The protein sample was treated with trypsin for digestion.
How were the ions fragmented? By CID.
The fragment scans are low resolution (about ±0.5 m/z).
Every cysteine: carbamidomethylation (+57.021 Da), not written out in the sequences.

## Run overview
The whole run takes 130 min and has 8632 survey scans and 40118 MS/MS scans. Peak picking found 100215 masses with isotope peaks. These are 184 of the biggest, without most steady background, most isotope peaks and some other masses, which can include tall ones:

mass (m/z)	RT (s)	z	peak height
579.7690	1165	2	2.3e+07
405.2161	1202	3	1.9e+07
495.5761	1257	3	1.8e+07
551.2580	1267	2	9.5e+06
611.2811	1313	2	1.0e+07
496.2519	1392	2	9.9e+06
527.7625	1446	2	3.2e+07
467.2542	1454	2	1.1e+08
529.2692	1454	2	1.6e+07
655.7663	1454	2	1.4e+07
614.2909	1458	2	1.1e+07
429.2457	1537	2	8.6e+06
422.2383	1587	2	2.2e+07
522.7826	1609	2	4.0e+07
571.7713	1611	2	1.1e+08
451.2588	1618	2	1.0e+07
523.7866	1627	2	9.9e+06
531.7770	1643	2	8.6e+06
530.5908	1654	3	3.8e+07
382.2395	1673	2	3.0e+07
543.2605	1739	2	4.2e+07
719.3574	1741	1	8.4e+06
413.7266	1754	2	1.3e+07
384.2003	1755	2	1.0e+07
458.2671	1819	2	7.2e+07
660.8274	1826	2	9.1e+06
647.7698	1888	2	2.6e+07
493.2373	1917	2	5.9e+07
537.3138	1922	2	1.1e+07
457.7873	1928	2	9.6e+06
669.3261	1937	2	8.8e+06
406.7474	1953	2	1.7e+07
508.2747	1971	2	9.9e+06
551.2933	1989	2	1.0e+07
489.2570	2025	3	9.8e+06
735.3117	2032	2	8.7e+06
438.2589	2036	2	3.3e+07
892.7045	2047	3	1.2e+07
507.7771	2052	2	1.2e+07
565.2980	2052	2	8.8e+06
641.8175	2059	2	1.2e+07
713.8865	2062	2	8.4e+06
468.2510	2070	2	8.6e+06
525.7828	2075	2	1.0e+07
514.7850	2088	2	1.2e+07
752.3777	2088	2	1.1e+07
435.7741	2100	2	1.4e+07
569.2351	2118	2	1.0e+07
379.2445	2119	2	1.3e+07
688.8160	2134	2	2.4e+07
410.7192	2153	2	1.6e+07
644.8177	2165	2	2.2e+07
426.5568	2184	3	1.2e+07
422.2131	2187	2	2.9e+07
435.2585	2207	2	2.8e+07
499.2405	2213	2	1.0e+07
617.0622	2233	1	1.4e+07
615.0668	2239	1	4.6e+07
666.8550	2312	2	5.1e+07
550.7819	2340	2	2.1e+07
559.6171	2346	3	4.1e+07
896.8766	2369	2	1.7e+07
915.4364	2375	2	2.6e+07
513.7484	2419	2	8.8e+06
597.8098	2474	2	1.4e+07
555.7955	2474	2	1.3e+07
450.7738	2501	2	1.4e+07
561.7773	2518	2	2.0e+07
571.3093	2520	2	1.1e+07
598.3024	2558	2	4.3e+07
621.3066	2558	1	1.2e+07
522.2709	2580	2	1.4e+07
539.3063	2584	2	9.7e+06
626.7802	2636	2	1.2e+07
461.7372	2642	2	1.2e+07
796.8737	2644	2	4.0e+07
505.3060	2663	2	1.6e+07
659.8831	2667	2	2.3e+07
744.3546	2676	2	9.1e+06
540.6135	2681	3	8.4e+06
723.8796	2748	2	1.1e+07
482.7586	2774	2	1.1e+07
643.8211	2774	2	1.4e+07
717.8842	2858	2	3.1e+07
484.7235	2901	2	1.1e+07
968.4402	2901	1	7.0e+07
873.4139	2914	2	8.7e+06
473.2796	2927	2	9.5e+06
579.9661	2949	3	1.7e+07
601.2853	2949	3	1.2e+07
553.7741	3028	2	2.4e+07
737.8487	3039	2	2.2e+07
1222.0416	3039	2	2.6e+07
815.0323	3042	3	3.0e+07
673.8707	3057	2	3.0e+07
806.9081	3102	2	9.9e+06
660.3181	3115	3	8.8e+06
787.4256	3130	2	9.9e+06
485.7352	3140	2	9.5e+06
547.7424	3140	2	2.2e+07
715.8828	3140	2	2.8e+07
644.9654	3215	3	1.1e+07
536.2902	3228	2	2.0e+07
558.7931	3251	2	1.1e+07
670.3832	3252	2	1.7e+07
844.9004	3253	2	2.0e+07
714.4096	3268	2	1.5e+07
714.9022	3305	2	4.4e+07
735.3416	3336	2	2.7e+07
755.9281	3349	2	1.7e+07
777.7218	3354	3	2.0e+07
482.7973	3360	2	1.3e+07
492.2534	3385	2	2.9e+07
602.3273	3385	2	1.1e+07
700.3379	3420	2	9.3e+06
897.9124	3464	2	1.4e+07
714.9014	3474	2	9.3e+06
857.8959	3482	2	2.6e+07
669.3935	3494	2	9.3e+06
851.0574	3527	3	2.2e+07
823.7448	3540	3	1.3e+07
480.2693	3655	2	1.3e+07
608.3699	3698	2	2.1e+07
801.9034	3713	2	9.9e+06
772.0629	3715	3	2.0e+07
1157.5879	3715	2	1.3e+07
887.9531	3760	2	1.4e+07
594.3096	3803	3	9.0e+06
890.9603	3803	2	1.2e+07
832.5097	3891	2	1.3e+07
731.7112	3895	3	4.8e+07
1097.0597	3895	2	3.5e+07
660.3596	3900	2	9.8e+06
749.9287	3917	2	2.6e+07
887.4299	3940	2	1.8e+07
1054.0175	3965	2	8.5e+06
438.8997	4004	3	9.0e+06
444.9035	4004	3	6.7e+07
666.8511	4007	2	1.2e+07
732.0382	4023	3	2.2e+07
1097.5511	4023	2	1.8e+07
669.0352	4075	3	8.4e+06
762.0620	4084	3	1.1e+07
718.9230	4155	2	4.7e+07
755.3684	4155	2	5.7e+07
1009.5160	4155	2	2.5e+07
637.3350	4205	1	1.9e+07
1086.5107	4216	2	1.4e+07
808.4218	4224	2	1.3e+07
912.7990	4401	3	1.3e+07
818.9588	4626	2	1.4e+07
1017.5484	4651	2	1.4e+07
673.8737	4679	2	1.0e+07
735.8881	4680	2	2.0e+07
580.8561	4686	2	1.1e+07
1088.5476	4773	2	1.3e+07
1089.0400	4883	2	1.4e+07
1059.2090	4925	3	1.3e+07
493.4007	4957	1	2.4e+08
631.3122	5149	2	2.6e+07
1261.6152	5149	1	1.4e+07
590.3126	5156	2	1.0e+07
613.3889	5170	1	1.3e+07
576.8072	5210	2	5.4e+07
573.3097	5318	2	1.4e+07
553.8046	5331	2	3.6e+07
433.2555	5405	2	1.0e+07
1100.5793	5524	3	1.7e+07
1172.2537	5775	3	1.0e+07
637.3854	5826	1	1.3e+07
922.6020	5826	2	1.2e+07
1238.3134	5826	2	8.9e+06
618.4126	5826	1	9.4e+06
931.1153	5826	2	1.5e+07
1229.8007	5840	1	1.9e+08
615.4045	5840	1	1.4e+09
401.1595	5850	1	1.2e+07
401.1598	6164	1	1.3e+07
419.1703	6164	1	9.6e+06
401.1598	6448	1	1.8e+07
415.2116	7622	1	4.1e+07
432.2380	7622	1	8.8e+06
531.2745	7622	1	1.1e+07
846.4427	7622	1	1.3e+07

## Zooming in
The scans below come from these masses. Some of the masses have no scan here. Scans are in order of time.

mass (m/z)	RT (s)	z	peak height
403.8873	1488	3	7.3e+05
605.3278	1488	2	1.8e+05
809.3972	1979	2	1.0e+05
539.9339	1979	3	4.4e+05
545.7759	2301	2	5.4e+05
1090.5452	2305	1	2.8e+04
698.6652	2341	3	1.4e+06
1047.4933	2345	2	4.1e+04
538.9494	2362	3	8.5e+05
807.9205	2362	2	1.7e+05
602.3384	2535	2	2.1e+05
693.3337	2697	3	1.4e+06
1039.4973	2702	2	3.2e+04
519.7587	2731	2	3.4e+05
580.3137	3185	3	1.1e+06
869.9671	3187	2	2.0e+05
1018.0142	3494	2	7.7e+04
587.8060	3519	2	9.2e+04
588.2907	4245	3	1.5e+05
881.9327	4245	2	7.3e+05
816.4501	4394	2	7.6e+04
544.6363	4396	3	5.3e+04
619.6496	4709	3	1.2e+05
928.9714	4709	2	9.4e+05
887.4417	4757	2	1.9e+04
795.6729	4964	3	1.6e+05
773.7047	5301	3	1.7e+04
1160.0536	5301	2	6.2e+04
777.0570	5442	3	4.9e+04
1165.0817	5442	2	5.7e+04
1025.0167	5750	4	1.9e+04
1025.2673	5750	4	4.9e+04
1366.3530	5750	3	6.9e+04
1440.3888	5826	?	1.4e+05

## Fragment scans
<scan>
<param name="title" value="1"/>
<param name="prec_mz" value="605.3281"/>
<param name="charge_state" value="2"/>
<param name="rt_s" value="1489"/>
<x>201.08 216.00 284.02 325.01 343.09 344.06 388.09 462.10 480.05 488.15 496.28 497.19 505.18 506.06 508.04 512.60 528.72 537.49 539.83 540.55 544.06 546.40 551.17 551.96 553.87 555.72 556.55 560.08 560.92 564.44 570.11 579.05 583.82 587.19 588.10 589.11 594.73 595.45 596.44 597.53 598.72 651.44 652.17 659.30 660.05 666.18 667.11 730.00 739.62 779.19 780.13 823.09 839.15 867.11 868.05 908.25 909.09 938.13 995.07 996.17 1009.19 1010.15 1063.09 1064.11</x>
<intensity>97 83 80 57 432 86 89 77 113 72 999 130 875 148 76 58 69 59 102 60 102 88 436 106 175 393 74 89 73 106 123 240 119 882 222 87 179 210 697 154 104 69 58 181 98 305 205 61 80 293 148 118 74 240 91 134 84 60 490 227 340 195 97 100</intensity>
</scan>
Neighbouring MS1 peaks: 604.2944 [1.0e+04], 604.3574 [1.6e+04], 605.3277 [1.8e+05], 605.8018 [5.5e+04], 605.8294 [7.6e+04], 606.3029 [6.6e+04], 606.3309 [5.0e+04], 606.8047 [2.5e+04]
Matched peaks: y3 +PVK 343.09; y4 +H 480.05; y5 +A 551.17; y6 +D 666.18; y7 +L 779.19; y8 +E 908.25; y9 +T 1009.19; y9(2+) 505.18; y10(2+) +T 555.72; b2 +VT 201.08; b5 +TEL 544.06; b6 +D 659.30; b7 +A 730.00; b8 +H 867.11; y3-H2O 325.01; y4-H2O 462.10; y9-H2O(2+) 496.28; b3-H2O 284.02; a8 839.15; prec-H2O(2+) 596.44; y7 M+1 780.13; b8 M+1 868.05; y8 M+1 909.09; y9 M+1 1010.15
Sequence: VTTELDAHPVK (very high, 99%)

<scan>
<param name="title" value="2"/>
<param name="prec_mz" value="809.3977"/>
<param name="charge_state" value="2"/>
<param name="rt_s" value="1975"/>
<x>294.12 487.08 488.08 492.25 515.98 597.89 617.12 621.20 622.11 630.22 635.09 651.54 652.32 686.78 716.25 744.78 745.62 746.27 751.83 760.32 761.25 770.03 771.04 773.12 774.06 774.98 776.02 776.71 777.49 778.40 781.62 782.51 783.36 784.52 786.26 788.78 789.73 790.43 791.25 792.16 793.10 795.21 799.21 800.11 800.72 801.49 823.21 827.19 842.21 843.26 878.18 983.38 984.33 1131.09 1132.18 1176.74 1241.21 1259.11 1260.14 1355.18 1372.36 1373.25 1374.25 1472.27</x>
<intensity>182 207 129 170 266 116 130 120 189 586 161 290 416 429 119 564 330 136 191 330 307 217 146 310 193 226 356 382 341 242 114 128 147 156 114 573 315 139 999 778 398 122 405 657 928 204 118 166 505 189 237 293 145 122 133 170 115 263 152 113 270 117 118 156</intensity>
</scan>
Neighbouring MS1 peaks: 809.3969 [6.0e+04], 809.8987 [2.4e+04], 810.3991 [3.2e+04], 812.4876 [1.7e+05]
Matched peaks: y5 487.08; y8 +PNE 827.19; y9 +R 983.38; y12(2+) +GFD 652.32; y13(2+) +E 716.25; y14(2+) +G 744.78; b6 635.09; b7 +R 791.25; b12(2+) 630.22; b13 +I 1372.36; b13(2+) 686.78; b6-H2O 617.12; b7-H2O 773.12; b12-H2O 1241.21; prec-H2O(2+) 800.11; b7-H2O M+1 774.06; b13 M+1 1373.25
Sequence: EGEGFDRPNEGAIVK (very high, 99%)

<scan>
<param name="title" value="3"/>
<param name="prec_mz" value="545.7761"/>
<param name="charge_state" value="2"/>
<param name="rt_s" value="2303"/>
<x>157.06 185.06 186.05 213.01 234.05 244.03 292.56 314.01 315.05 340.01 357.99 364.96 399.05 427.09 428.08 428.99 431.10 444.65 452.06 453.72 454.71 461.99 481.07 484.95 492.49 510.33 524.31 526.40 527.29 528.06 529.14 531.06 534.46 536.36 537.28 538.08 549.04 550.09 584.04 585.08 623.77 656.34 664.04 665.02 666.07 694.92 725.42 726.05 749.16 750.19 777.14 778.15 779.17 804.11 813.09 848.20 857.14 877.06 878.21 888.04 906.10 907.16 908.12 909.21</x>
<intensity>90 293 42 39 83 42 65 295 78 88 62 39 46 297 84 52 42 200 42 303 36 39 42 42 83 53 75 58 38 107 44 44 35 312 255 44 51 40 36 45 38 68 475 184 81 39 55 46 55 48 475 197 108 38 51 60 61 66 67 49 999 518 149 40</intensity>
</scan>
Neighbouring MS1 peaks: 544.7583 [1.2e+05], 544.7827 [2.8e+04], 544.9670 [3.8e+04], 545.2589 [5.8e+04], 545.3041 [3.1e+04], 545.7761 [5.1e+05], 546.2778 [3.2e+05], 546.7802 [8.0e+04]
Matched peaks: y2 +SK 234.05; y3 +M 364.96; y4 +S 452.06; y5 +P 549.04; y6 +D 664.04; y7 +L 777.14; y8 +E 906.10; y8(2+) 453.72; b2 +AI 185.06; b3 +E 314.01; b4 +L 427.09; b8 857.14; y5-H2O 531.06; y8-H2O(2+) 444.65; a2 157.06; a4 399.05; prec-H2O(2+) 536.36; b4 M+1 428.08; y6 M+1 665.02; y7 M+1 778.15; y8 M+1 907.16
Sequence: AIELDPSMSK (very high, 99%)

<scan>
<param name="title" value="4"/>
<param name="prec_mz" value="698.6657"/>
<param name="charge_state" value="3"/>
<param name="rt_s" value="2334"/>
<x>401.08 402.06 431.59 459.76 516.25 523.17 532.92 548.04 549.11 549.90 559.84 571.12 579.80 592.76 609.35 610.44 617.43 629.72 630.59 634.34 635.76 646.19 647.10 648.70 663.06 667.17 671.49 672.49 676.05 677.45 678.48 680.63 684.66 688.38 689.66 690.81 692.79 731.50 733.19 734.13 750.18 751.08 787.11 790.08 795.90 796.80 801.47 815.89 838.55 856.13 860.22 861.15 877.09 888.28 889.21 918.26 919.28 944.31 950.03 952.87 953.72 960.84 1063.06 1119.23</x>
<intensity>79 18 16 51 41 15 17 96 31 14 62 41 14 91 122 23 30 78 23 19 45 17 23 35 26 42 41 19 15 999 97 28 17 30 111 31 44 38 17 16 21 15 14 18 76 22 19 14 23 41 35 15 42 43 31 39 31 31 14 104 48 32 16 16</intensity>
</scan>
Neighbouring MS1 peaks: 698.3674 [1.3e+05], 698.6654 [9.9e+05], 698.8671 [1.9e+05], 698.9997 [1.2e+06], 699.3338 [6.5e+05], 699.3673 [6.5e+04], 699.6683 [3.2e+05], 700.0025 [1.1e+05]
Matched peaks: y3 +PER 401.08; y4 +F 548.04; y8 918.26; y10(2+) +SL 559.84; y11(2+) +V 609.35; y14(2+) +EED 795.90; y16(2+) +GK 888.28; y16(3+) 592.76; y17(2+) +E 952.87; b7 877.09; y3 M+1 402.06; y4 M+1 549.11
Sequence: (+42.01)-M(+15.99)EGKEEDVSLGANKFPER (very high, 99%)

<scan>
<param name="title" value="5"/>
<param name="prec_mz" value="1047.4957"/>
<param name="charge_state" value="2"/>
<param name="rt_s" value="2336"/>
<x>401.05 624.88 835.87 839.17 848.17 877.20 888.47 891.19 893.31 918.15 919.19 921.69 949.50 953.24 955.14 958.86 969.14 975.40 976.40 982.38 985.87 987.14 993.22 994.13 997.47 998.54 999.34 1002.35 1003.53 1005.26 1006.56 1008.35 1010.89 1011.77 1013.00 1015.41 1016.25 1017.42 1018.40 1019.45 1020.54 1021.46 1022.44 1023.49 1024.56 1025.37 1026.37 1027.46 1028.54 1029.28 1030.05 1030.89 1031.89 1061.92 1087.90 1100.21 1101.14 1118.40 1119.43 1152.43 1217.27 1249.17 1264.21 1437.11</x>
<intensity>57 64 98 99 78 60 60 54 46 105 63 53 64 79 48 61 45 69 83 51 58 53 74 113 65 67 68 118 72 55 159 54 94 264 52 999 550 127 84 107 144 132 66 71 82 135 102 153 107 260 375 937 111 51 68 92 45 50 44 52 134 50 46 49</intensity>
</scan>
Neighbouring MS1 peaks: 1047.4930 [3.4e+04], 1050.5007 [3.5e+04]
Same neutral mass as scan 4, in a different charge state and at about the same time. Shared peaks include scan 4's b7, y3 and y8.
Matched peaks: y3 +PER 401.05; y8 918.15; y10 +SL 1118.40; y11 +V 1217.27; b7 877.20; b8 +V 976.40; y10-H2O 1100.21; y8 M+1 919.19; y10-H2O M+1 1101.14; y10 M+1 1119.43
Sequence: (+42.01)-M(+15.99)EGKEEDVSLGANKFPER (high, 90%)

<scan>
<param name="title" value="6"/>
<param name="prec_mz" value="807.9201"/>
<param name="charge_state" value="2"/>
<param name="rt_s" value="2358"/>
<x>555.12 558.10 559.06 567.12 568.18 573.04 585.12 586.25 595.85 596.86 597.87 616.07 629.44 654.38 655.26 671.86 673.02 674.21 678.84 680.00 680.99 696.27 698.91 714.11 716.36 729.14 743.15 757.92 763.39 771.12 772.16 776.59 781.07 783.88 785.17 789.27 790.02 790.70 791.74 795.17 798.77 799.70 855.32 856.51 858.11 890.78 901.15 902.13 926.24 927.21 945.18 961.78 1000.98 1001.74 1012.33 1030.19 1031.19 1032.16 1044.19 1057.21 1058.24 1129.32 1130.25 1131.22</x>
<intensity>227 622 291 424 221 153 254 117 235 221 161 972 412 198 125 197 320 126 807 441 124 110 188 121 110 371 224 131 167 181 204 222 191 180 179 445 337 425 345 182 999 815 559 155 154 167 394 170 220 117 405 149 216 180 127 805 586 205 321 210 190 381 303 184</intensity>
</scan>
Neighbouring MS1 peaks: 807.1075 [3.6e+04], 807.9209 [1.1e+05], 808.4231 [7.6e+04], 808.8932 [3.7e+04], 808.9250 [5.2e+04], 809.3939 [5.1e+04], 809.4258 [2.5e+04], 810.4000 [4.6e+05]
Matched peaks: y5 558.10; y6 +D 673.02; y8 +VE 901.15; y9 +E 1030.19; y10 +V 1129.32; y11(2+) +K 629.44; y12(2+) +V 678.84; y13(2+) +E 743.15; b5 585.12; b6 +E 714.11; b9 +VED 1057.21; b5-H2O 567.12; b7-H2O 795.17; y7-NH3 or a7 785.17; prec-H2O(2+) 798.77; y5 M+1 559.06; b5 M+1 586.25; y6 M+1 674.21; y8 M+1 902.13; y9 M+1 1031.19; y10 M+1 1130.25
Sequence: EEVKVEVEDGNVLR (very high, 99%)

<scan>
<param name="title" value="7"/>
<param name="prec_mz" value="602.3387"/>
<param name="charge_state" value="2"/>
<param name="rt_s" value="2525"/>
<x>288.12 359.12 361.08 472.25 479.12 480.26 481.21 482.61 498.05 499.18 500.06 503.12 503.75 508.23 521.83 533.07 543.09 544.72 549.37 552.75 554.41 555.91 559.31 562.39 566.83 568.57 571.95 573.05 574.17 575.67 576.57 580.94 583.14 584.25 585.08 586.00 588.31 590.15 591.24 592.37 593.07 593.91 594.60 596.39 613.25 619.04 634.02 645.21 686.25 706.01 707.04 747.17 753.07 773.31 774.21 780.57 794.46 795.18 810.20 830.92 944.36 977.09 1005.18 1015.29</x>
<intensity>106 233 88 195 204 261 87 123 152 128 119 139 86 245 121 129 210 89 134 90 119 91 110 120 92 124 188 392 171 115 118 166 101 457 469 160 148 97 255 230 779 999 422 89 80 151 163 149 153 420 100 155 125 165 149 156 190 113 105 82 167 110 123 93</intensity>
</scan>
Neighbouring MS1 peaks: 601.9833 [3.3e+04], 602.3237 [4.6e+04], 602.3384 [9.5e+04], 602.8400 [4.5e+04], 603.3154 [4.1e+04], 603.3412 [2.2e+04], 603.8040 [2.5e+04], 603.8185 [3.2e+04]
Matched peaks: y2 +IR 288.12; y3 +A 359.12; y4 +L 472.25; y5 +T 573.05; y6 +I 686.25; y7 +S 773.31; y9 +GN 944.36; y10(2+) +A 508.23; prec-H2O(2+) 593.07; y5 M+1 574.17
Sequence: STAGNSITLAIR (very high, 99%)

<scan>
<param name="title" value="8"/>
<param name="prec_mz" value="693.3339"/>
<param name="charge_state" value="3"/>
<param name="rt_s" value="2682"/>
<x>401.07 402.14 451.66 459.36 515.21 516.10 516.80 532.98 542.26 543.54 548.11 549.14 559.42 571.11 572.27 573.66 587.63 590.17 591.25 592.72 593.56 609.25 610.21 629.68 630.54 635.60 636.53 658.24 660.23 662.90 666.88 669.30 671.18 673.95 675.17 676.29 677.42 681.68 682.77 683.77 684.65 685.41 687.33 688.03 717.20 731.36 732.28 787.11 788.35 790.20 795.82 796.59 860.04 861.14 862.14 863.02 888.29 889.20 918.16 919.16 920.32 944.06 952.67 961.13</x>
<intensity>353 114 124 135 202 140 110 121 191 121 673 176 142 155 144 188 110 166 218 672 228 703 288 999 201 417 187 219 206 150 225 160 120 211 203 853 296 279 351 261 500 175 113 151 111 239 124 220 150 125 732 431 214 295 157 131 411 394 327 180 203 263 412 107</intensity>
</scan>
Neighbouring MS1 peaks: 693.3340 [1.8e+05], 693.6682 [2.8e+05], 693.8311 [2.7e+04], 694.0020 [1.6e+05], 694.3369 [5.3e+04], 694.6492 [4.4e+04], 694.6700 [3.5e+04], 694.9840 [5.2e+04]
Compared with scan 4, the neutral mass is about 16.00 Da lighter. Recurring here: scan 4's y3, y4, y8, y14(2+) and y16(3+).
Matched peaks: y3 +PER 401.07; y4 +F 548.11; y5 +K 676.29; y6 +N 790.20; y8 +GA 918.16; y12(2+) 666.88; y13(2+) +E 731.36; y14(2+) +E 795.82; y15(2+) +K 860.04; y16(3+) +G 592.72; y11(2+) or b11(2+) 609.25; b7 or y7 861.14; y16(2+) or b16(2+) 888.29; y17(2+) or b17(2+) 952.67; prec-H2O(3+) 687.33; y3 M+1 402.14; y4 M+1 549.14; y5 M+1 677.42; y8 M+1 919.16
Sequence: (+42.01)-MEGKEEDVSLGANKFPER (very high, 99%)

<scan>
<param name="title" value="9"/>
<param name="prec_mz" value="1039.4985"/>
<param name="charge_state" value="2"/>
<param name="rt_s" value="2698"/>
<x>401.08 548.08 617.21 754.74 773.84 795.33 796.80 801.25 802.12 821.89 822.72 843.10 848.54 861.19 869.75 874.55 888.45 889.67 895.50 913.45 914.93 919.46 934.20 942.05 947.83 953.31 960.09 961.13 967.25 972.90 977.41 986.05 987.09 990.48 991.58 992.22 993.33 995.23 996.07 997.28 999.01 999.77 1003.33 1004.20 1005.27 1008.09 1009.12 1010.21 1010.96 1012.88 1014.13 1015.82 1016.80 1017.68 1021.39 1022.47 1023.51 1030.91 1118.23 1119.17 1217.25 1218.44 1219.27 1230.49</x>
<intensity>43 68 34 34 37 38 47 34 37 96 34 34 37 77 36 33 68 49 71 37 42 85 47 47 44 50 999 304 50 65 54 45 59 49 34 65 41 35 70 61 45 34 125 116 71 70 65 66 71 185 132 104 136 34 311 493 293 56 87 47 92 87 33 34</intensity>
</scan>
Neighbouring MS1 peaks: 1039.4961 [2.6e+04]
Against scan 5, the neutral mass is about 15.99 Da lighter. Shared peaks include that scan's y3 and y10. Moved by the same mass: scan 5's b8 to 960.09.
Matched peaks: y3 +PER 401.08; y4 +F 548.08; y10 1118.23; b8 960.09; b11 +SLG 1217.25; b8-H2O 942.05; b8 M+1 961.13; y10 M+1 1119.17; b11 M+1 1218.44
Sequence: (+42.01)-MEGKEEDVSLGANKFPER (high, 90%)

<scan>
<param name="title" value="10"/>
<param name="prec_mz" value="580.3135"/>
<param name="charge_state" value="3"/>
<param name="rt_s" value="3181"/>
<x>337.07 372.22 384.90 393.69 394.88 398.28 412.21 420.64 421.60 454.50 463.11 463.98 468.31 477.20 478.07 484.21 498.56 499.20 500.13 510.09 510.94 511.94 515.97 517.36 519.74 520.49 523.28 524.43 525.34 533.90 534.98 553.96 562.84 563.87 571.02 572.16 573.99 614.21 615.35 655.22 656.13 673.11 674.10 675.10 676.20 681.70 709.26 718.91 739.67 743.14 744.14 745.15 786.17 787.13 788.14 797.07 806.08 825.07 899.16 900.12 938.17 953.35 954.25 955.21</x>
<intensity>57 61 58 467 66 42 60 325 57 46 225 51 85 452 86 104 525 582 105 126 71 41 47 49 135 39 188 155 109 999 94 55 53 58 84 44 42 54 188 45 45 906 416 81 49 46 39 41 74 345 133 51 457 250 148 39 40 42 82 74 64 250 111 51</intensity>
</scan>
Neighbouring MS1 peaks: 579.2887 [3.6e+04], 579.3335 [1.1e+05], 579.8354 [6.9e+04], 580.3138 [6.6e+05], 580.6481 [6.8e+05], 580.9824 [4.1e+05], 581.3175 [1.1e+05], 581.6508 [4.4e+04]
Matched peaks: y4 510.09; y5 +Y 673.11; y6 +I 786.17; y6(2+) 393.69; y8(2+) +PL 498.56; b5 499.20; b6 +D 614.21; b7 +E 743.14; b7(2+) 372.22; b8(2+) +P 420.64; b9 +L 953.35; b9(2+) 477.20; b10(2+) +I 533.90; b11(2+) +Y 615.35; y5-H2O 655.22; y5-NH3 656.13; b9-H2O(2+) 468.31; b5 M+1 500.13; y5 M+1 674.10; b7 M+1 744.14; y6 M+1 787.13; b9 M+1 954.25
Sequence: KVVATDEPLIYDTFK (very high, 99%)

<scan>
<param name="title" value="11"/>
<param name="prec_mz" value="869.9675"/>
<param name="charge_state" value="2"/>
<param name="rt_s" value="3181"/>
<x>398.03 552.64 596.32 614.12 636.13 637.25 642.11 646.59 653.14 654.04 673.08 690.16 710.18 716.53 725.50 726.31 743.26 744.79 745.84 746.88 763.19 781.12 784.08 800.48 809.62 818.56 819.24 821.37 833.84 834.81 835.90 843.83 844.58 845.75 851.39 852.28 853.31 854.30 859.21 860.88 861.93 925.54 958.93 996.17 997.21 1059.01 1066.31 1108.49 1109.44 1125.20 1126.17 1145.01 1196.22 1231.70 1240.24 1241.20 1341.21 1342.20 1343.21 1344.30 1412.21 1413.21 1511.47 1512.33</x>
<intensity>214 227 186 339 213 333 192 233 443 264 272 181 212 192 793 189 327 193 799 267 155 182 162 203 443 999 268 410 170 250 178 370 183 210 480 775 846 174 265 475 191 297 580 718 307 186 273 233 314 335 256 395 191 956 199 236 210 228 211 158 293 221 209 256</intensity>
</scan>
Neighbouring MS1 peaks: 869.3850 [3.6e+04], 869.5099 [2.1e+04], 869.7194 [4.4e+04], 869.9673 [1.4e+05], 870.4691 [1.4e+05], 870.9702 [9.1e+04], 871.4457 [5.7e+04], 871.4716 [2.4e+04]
The same neutral mass as scan 10, in a different charge state and at about the same time. Recurring here: scan 10's b6, b7 and y5.
Matched peaks: y5 673.08; y8 +PLI 996.17; y9 +E 1125.20; y10 +D 1240.24; y11 +T 1341.21; y12 +A 1412.21; y13 +V 1511.47; b4 398.03; b6 +TD 614.12; b7 +E 743.26; b10 +PLI 1066.31; prec-H2O(2+) 860.88; y8 M+1 997.21; y9 M+1 1126.17; y12 M+1 1413.21
Sequence: KVVATDEPLIYDTFK (very high, 99%)

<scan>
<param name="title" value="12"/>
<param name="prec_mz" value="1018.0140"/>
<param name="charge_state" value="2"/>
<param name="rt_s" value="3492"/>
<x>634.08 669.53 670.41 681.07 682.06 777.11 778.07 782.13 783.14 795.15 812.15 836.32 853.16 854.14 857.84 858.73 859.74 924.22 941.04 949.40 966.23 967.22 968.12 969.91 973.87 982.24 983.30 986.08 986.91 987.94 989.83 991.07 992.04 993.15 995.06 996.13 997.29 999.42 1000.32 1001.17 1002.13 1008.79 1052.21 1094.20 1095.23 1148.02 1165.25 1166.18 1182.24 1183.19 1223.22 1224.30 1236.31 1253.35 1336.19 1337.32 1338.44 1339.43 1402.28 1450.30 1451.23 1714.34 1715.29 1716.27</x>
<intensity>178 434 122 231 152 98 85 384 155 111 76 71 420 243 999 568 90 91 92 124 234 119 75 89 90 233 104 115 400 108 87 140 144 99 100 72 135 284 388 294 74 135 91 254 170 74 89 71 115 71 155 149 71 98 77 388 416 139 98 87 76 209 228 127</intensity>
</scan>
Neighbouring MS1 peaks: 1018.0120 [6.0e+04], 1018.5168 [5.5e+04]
Matched peaks: y7 782.13; y8 +A 853.16; y9 +L 966.23; y11 +GA 1094.20; y12 +E 1223.22; y19(2+) 982.24; b8 812.15; b12 1182.24; b13 +A 1253.35; b8-NH3 795.15; b9-NH3 924.22; b11-NH3 1052.21; b13-NH3 1236.31; y6 or b7-H2O 681.07; prec-H2O(2+) 1008.79; y7 M+1 783.14; y8 M+1 854.14; y9 M+1 967.22; y11 M+1 1095.23; b12 M+1 1183.19; y12 M+1 1224.30
Sequence: ANLTNANLEGALATGNTSFR (very high, 99%)

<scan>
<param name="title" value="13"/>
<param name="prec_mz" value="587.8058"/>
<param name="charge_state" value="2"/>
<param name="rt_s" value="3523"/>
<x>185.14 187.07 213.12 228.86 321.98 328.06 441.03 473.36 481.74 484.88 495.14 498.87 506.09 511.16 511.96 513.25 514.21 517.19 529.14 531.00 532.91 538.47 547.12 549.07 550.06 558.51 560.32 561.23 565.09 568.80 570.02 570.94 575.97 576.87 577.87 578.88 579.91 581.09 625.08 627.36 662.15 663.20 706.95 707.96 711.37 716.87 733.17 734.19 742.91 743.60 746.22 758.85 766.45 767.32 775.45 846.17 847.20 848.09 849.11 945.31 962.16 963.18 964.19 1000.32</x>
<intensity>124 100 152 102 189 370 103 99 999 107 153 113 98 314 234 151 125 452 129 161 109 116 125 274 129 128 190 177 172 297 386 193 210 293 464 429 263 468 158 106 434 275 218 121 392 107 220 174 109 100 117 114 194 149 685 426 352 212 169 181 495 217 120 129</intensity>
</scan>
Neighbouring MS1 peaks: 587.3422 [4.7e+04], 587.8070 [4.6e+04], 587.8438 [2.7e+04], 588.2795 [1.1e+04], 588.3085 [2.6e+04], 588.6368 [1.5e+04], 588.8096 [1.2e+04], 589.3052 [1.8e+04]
Matched peaks: y4 547.12; y5 +D 662.15; y7 +NW 962.16; y7(2+) 481.74; y8(2+) +V 531.00; b2 +LV 213.12; b4 +NW 513.25; b8 1000.32; b4-H2O 495.14; y7 M+1 963.18
Sequence: LVNWDCVLR (high, 90%)

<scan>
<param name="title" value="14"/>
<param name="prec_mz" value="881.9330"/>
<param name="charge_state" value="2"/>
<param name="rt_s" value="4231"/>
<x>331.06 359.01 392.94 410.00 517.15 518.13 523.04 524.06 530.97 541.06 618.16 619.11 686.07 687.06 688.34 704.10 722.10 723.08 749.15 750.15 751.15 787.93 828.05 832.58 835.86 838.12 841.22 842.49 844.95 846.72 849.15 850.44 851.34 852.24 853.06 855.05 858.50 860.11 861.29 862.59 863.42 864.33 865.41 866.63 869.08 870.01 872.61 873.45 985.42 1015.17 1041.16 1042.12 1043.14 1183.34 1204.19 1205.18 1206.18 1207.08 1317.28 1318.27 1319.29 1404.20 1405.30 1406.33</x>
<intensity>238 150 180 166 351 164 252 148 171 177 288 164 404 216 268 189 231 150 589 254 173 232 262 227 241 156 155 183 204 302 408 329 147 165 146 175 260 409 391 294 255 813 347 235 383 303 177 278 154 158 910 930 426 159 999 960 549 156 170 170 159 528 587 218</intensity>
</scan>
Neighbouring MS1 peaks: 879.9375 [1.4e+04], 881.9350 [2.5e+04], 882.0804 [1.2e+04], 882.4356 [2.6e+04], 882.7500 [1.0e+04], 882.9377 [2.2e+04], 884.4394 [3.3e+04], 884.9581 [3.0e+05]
Matched peaks: y3 +ALK 331.06; y5 +DA 517.15; y6 +T 618.16; y7 +M 749.15; y9 +YE 1041.16; y10 +Y 1204.19; y11 +L 1317.28; y12 +S 1404.20; y14(2+) +GI 787.93; y15(2+) +T 838.12; b4 359.01; b7 +SLY 722.10; b6-H2O 541.06; b7-H2O 704.10; a6 530.97; prec-H2O(2+) 872.61; y5 M+1 518.13; y7 M+1 750.15; y11 M+1 1318.27
Sequence: STGISLYYEMTDAALK (very high, 99%)

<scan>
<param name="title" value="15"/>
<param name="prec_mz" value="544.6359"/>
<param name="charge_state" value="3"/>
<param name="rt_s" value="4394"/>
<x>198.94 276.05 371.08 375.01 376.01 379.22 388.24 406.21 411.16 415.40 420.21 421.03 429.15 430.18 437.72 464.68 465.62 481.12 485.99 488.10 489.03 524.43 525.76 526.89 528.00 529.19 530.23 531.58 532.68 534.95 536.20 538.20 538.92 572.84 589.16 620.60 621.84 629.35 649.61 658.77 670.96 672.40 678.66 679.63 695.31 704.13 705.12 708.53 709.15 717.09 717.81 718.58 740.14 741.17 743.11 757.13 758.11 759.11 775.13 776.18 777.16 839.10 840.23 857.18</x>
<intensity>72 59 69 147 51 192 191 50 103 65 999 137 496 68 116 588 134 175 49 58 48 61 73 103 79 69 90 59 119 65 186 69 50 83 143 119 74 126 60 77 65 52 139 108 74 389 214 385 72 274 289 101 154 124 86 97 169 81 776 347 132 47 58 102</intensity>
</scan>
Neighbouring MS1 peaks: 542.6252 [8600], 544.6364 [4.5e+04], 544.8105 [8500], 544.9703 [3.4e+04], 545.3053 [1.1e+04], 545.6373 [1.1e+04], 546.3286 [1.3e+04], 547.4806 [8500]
Matched peaks: y2 +EK 276.05; y3 +V 375.01; y4 +L 488.10; y5 +T 589.16; y6 +D 704.13; y7 +A 775.13; y7(2+) 388.24; y8(2+) +V 437.72; y9(2+) +S 481.12; y13(2+) 717.09; b2 +VV 198.94; b4 +LV 411.16; b8 857.18; b8(2+) 429.15; b9(2+) +A 464.68; b11(2+) +DT 572.84; b12(2+) +L 629.35; b13(2+) +V 678.66; b14(2+) +E 743.11; b8-H2O(2+) 420.21; y3 M+1 376.01; y6 M+1 705.12; y7 M+1 776.18
Sequence: VVLVMESVADTLVEK (very high, 99%)

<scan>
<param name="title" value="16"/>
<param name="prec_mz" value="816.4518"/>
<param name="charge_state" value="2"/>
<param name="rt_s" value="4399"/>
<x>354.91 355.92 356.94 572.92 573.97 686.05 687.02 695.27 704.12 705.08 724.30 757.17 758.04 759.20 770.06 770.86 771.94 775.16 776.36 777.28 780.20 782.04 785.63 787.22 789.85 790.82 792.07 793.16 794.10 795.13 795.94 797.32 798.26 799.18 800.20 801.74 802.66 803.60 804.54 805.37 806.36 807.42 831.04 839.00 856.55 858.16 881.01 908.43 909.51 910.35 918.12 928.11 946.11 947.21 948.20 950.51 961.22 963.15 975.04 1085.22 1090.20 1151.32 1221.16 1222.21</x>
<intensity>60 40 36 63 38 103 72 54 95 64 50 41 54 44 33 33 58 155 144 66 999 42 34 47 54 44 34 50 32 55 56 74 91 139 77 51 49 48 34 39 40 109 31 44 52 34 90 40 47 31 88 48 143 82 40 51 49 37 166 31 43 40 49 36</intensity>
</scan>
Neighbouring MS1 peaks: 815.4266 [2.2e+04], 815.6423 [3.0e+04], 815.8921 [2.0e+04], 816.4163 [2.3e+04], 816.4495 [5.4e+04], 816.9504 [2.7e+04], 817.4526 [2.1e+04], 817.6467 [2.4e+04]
Matched peaks: y6 704.12; y7 +A 775.16; y9 +SV 961.22; y6-H2O 686.05; y7-H2O 757.17; prec-H2O(2+) 807.42
Sequence: VVLVMESVADTLVEK (high, 90%)

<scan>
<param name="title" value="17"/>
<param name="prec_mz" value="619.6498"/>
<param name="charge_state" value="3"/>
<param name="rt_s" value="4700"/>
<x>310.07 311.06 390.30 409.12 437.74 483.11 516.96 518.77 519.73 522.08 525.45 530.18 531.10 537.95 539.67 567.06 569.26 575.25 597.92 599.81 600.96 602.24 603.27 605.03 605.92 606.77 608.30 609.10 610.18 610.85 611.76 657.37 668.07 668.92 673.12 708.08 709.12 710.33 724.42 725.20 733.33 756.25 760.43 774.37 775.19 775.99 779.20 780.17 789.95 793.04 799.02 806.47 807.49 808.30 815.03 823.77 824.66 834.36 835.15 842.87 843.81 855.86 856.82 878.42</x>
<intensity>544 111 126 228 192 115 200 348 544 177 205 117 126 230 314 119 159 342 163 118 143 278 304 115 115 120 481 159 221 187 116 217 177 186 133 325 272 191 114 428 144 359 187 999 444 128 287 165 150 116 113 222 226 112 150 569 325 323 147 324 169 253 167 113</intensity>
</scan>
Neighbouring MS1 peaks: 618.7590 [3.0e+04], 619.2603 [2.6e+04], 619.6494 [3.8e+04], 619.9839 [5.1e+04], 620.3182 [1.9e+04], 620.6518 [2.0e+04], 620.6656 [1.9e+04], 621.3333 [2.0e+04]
Matched peaks: y2 +YK 310.07; y3 +V 409.12; y4 +L 522.08; y5 +W 708.08; y6 +A 779.20; y11(2+) 657.37; y14(2+) +ATQ 807.49; y15(2+) +A 842.87; y16(2+) +A 878.42; b11(2+) 539.67; b12(2+) +A 575.25; b13(2+) +W 668.07; b14(2+) +L 725.20; b15(2+) +V 774.37; b16(2+) +Y 855.86; y6 M+1 780.17
Sequence: TAAATQFGSGWAWLVYK (very high, 99%)

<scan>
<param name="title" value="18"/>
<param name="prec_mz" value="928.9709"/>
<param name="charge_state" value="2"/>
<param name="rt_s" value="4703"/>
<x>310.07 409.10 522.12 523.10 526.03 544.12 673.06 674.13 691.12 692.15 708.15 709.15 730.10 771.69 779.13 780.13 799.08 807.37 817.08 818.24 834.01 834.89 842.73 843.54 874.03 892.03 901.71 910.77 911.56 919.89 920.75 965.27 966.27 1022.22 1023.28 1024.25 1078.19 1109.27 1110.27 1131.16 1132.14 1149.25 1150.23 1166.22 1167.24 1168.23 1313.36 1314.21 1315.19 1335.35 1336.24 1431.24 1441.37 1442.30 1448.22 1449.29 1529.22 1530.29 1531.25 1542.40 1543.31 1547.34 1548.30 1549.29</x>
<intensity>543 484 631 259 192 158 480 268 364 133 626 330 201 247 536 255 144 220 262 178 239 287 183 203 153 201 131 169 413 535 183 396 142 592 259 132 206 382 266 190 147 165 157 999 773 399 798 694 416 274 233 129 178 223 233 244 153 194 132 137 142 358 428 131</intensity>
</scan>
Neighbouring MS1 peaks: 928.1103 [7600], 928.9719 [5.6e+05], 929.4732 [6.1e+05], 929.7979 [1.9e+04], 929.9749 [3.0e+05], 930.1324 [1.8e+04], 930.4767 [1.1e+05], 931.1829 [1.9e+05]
The same neutral mass as scan 17, in a different charge state and at about the same time. The peaks in common include that scan's y2, y3, y4, y5, y6, y14(2+) and y15(2+).
Matched peaks: y2 +YK 310.07; y3 +V 409.10; y4 +L 522.12; y5 +W 708.15; y6 +A 779.13; y7 +W 965.27; y8 +G 1022.22; y9 +S 1109.27; y10 +G 1166.22; y11 +F 1313.36; y12 +Q 1441.37; y13 +T 1542.40; y13(2+) 771.69; y14(2+) +A 807.37; y15(2+) +A 842.73; b6 544.12; b7 +F 691.12; b10 +GSG 892.03; b11 +W 1078.19; b12 +A 1149.25; b13 +W 1335.35; b15 +LV 1547.34; b6-H2O 526.03; b7-H2O 673.06; b8-H2O 730.10; b9-H2O 817.08; b10-H2O 874.03; b12-H2O 1131.16; prec-H2O(2+) 919.89; y4 M+1 523.10; b7 M+1 692.15; y5 M+1 709.15; y6 M+1 780.13; b9-H2O M+1 818.24; y7 M+1 966.27; y8 M+1 1023.28; y9 M+1 1110.27; b12-H2O M+1 1132.14; y10 M+1 1167.24; y11 M+1 1314.21; b13 M+1 1336.24; y13 M+1 1543.31; b15 M+1 1548.30
Sequence: TAAATQFGSGWAWLVYK (very high, 99%)

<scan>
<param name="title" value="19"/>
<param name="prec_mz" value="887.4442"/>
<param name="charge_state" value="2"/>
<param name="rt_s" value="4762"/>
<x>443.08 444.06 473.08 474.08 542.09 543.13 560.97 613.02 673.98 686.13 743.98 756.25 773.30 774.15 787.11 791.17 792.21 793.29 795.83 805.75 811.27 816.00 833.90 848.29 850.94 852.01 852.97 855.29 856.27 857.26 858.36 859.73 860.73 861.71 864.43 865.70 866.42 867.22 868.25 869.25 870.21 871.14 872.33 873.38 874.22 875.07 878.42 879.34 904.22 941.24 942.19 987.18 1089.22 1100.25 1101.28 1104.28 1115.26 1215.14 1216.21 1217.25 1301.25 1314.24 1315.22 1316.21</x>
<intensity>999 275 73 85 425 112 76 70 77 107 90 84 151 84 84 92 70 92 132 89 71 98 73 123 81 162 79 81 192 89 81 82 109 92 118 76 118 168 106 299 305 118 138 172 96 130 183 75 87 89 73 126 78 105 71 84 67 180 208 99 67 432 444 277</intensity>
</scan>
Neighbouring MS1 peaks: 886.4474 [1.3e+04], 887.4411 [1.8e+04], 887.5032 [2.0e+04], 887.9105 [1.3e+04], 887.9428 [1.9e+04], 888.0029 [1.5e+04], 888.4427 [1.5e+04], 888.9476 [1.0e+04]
Matched peaks: y4 473.08; y7 +WNV 872.33; y9-H2O(2+) 542.09; prec-H2O(2+) 878.42
Sequence: VEWCVLDWNVNAIR (high, 90%)

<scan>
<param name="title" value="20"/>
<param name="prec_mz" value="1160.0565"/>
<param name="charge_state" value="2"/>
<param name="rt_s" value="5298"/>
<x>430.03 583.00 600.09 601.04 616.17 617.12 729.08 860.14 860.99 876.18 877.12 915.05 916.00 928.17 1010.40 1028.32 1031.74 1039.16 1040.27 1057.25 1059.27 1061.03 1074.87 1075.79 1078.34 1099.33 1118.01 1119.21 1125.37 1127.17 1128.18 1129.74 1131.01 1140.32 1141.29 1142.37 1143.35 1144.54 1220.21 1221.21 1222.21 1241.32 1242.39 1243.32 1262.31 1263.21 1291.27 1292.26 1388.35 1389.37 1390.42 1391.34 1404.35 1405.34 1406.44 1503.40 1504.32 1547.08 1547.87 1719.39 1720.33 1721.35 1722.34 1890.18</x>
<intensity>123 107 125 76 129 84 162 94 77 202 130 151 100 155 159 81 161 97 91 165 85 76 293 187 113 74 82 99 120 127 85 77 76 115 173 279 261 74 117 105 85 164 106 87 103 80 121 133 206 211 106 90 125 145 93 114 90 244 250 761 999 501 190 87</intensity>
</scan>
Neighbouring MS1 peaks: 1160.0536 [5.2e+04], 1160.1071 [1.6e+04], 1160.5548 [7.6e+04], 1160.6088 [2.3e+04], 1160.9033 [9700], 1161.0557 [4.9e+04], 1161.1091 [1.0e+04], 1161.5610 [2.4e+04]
Matched peaks: y4 430.03; y5 +W 616.17; y6 +L 729.08; y7 +F 876.18; y8 +Y 1039.16; y9 +T 1140.32; y10 +T 1241.32; y11 +F 1388.35; y14 +PSF 1720.33; y14(2+) 860.14; y17(2+) +GNE 1010.40; y18(2+) +E 1074.87; b6 600.09; b10 1078.34; b6-NH3 583.00; b10-NH3 1061.03; b12-H2O 1262.31; y7 M+1 877.12; y10 M+1 1242.39; b12-H2O M+1 1263.21; y11 M+1 1389.37; y14 M+1 1721.35
Sequence: VAEGNEPSFFTTYFLWDPAK (very high, 99%)

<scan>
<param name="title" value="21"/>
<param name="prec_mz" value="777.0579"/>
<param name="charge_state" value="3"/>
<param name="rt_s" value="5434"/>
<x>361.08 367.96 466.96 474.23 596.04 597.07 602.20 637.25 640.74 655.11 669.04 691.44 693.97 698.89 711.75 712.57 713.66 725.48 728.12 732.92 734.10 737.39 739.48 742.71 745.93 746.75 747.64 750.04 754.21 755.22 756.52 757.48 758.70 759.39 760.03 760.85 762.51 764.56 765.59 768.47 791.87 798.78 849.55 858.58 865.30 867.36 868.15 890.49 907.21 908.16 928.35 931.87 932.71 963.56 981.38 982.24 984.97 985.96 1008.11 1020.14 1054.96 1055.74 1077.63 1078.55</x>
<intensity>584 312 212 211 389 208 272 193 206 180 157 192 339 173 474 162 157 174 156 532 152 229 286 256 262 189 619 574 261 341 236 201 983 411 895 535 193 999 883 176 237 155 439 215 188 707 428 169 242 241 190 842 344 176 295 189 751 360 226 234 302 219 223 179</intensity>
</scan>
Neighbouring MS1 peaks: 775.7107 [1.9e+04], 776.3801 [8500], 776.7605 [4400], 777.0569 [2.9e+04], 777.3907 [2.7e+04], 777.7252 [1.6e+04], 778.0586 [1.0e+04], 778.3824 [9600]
Matched peaks: y2 +WR 361.08; y3 +I 474.23; y4 +Q 602.20; y11(2+) 655.11; y12(2+) +I 711.75; y13(2+) +I 768.47; y15(2+) +PT 867.36; y16(2+) +E 931.87; y17(2+) +V 981.38; y18(2+) +F 1054.96; b3 +GYF 367.96; b4 +V 466.96; b5 +E 596.04; b8 +PTI 907.21; b14(2+) 755.22; b15(2+) +S 798.78; b17(2+) +MQ 928.35; b18(2+) +I 984.97
Sequence: GYFVEPTIISDVSTSMQIWR (very high, 99%)

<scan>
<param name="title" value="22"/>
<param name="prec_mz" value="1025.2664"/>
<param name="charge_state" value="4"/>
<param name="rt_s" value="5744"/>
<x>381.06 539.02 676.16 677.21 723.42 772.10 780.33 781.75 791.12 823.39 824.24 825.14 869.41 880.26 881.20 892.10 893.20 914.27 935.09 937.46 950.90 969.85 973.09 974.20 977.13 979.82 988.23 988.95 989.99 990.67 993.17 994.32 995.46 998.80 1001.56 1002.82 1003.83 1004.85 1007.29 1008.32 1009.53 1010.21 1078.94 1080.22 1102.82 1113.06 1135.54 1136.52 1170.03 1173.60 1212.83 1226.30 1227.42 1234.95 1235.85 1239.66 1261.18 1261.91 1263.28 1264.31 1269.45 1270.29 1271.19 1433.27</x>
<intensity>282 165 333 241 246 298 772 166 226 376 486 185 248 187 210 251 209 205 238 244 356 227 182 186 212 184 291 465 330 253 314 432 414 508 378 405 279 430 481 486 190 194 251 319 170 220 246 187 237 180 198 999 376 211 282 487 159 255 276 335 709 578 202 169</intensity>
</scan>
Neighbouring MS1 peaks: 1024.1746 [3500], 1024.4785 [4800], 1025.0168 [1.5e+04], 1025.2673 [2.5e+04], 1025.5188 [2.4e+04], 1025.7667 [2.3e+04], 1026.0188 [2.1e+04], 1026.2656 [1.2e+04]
Matched peaks: y3 +SFK 381.06; y6 +PVV 676.16; y13(2+) 723.42; b19(2+) 998.80; b21(2+) +LD 1113.06; b22(2+) +L 1170.03; b23(2+) +L 1226.30; b24(2+) +S 1269.45
Sequence: GPIQLSYNYNYGQAGEALGLDLLSNPDLVETDPVVSFK via the M+1 peak (high, 85%); else something else (very low, 15%)

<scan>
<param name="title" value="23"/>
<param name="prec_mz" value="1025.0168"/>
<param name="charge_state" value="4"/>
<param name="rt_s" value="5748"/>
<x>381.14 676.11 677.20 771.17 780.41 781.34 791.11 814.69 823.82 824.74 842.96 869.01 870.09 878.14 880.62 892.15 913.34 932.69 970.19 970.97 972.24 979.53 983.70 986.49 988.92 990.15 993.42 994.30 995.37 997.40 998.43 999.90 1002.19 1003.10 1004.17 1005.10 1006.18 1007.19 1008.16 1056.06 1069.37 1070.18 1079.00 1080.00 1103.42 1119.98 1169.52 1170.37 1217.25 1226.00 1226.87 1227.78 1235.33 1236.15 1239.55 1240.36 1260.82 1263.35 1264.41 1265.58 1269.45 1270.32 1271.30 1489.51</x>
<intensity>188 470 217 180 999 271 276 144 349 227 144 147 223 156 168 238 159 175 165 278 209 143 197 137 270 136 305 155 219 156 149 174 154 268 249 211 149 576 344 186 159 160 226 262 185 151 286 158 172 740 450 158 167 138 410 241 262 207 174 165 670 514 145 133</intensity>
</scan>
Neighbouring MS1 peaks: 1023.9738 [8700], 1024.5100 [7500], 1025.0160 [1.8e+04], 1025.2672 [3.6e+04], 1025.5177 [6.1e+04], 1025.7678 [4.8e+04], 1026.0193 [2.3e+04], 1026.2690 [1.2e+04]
Matched peaks: y3 +SFK 381.14; y6 +PVV 676.11; y7 +D 791.11; y8 +T 892.15; y14(2+) 780.41; y15(2+) +S 823.82; b22(2+) 1169.52; b23(2+) +L 1226.00; b24(2+) +S 1269.45; b28(2+) 1489.51; y6 M+1 677.20
Sequence: GPIQLSYNYNYGQAGEALGLDLLSNPDLVETDPVVSFK (high, 90%)

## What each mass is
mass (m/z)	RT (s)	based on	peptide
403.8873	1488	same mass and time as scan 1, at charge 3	VTTELDAHPVK
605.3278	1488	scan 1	VTTELDAHPVK
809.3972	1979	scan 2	EGEGFDRPNEGAIVK
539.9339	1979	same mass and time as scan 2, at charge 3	EGEGFDRPNEGAIVK
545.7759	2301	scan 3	AIELDPSMSK
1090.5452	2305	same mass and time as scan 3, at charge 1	AIELDPSMSK
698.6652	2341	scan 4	(+42.01)-M(+15.99)EGKEEDVSLGANKFPER
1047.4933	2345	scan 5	(+42.01)-M(+15.99)EGKEEDVSLGANKFPER
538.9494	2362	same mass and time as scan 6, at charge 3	EEVKVEVEDGNVLR
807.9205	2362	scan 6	EEVKVEVEDGNVLR
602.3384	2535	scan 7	STAGNSITLAIR
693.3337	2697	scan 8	(+42.01)-MEGKEEDVSLGANKFPER
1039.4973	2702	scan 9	(+42.01)-MEGKEEDVSLGANKFPER
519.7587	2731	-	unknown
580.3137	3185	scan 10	KVVATDEPLIYDTFK
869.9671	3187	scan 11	KVVATDEPLIYDTFK
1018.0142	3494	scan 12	ANLTNANLEGALATGNTSFR
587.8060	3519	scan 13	LVNWDCVLR
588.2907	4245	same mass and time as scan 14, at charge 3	STGISLYYEMTDAALK
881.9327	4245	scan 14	STGISLYYEMTDAALK
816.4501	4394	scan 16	VVLVMESVADTLVEK
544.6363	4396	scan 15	VVLVMESVADTLVEK
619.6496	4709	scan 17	TAAATQFGSGWAWLVYK
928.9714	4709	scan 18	TAAATQFGSGWAWLVYK
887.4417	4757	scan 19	VEWCVLDWNVNAIR
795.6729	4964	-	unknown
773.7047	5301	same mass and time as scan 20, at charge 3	VAEGNEPSFFTTYFLWDPAK
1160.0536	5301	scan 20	VAEGNEPSFFTTYFLWDPAK
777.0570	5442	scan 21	GYFVEPTIISDVSTSMQIWR
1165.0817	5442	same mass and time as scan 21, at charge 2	GYFVEPTIISDVSTSMQIWR
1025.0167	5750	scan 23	GPIQLSYNYNYGQAGEALGLDLLSNPDLVETDPVVSFK
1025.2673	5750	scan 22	GPIQLSYNYNYGQAGEALGLDLLSNPDLVETDPVVSFK via the M+1 peak
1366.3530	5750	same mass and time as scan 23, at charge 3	GPIQLSYNYNYGQAGEALGLDLLSNPDLVETDPVVSFK
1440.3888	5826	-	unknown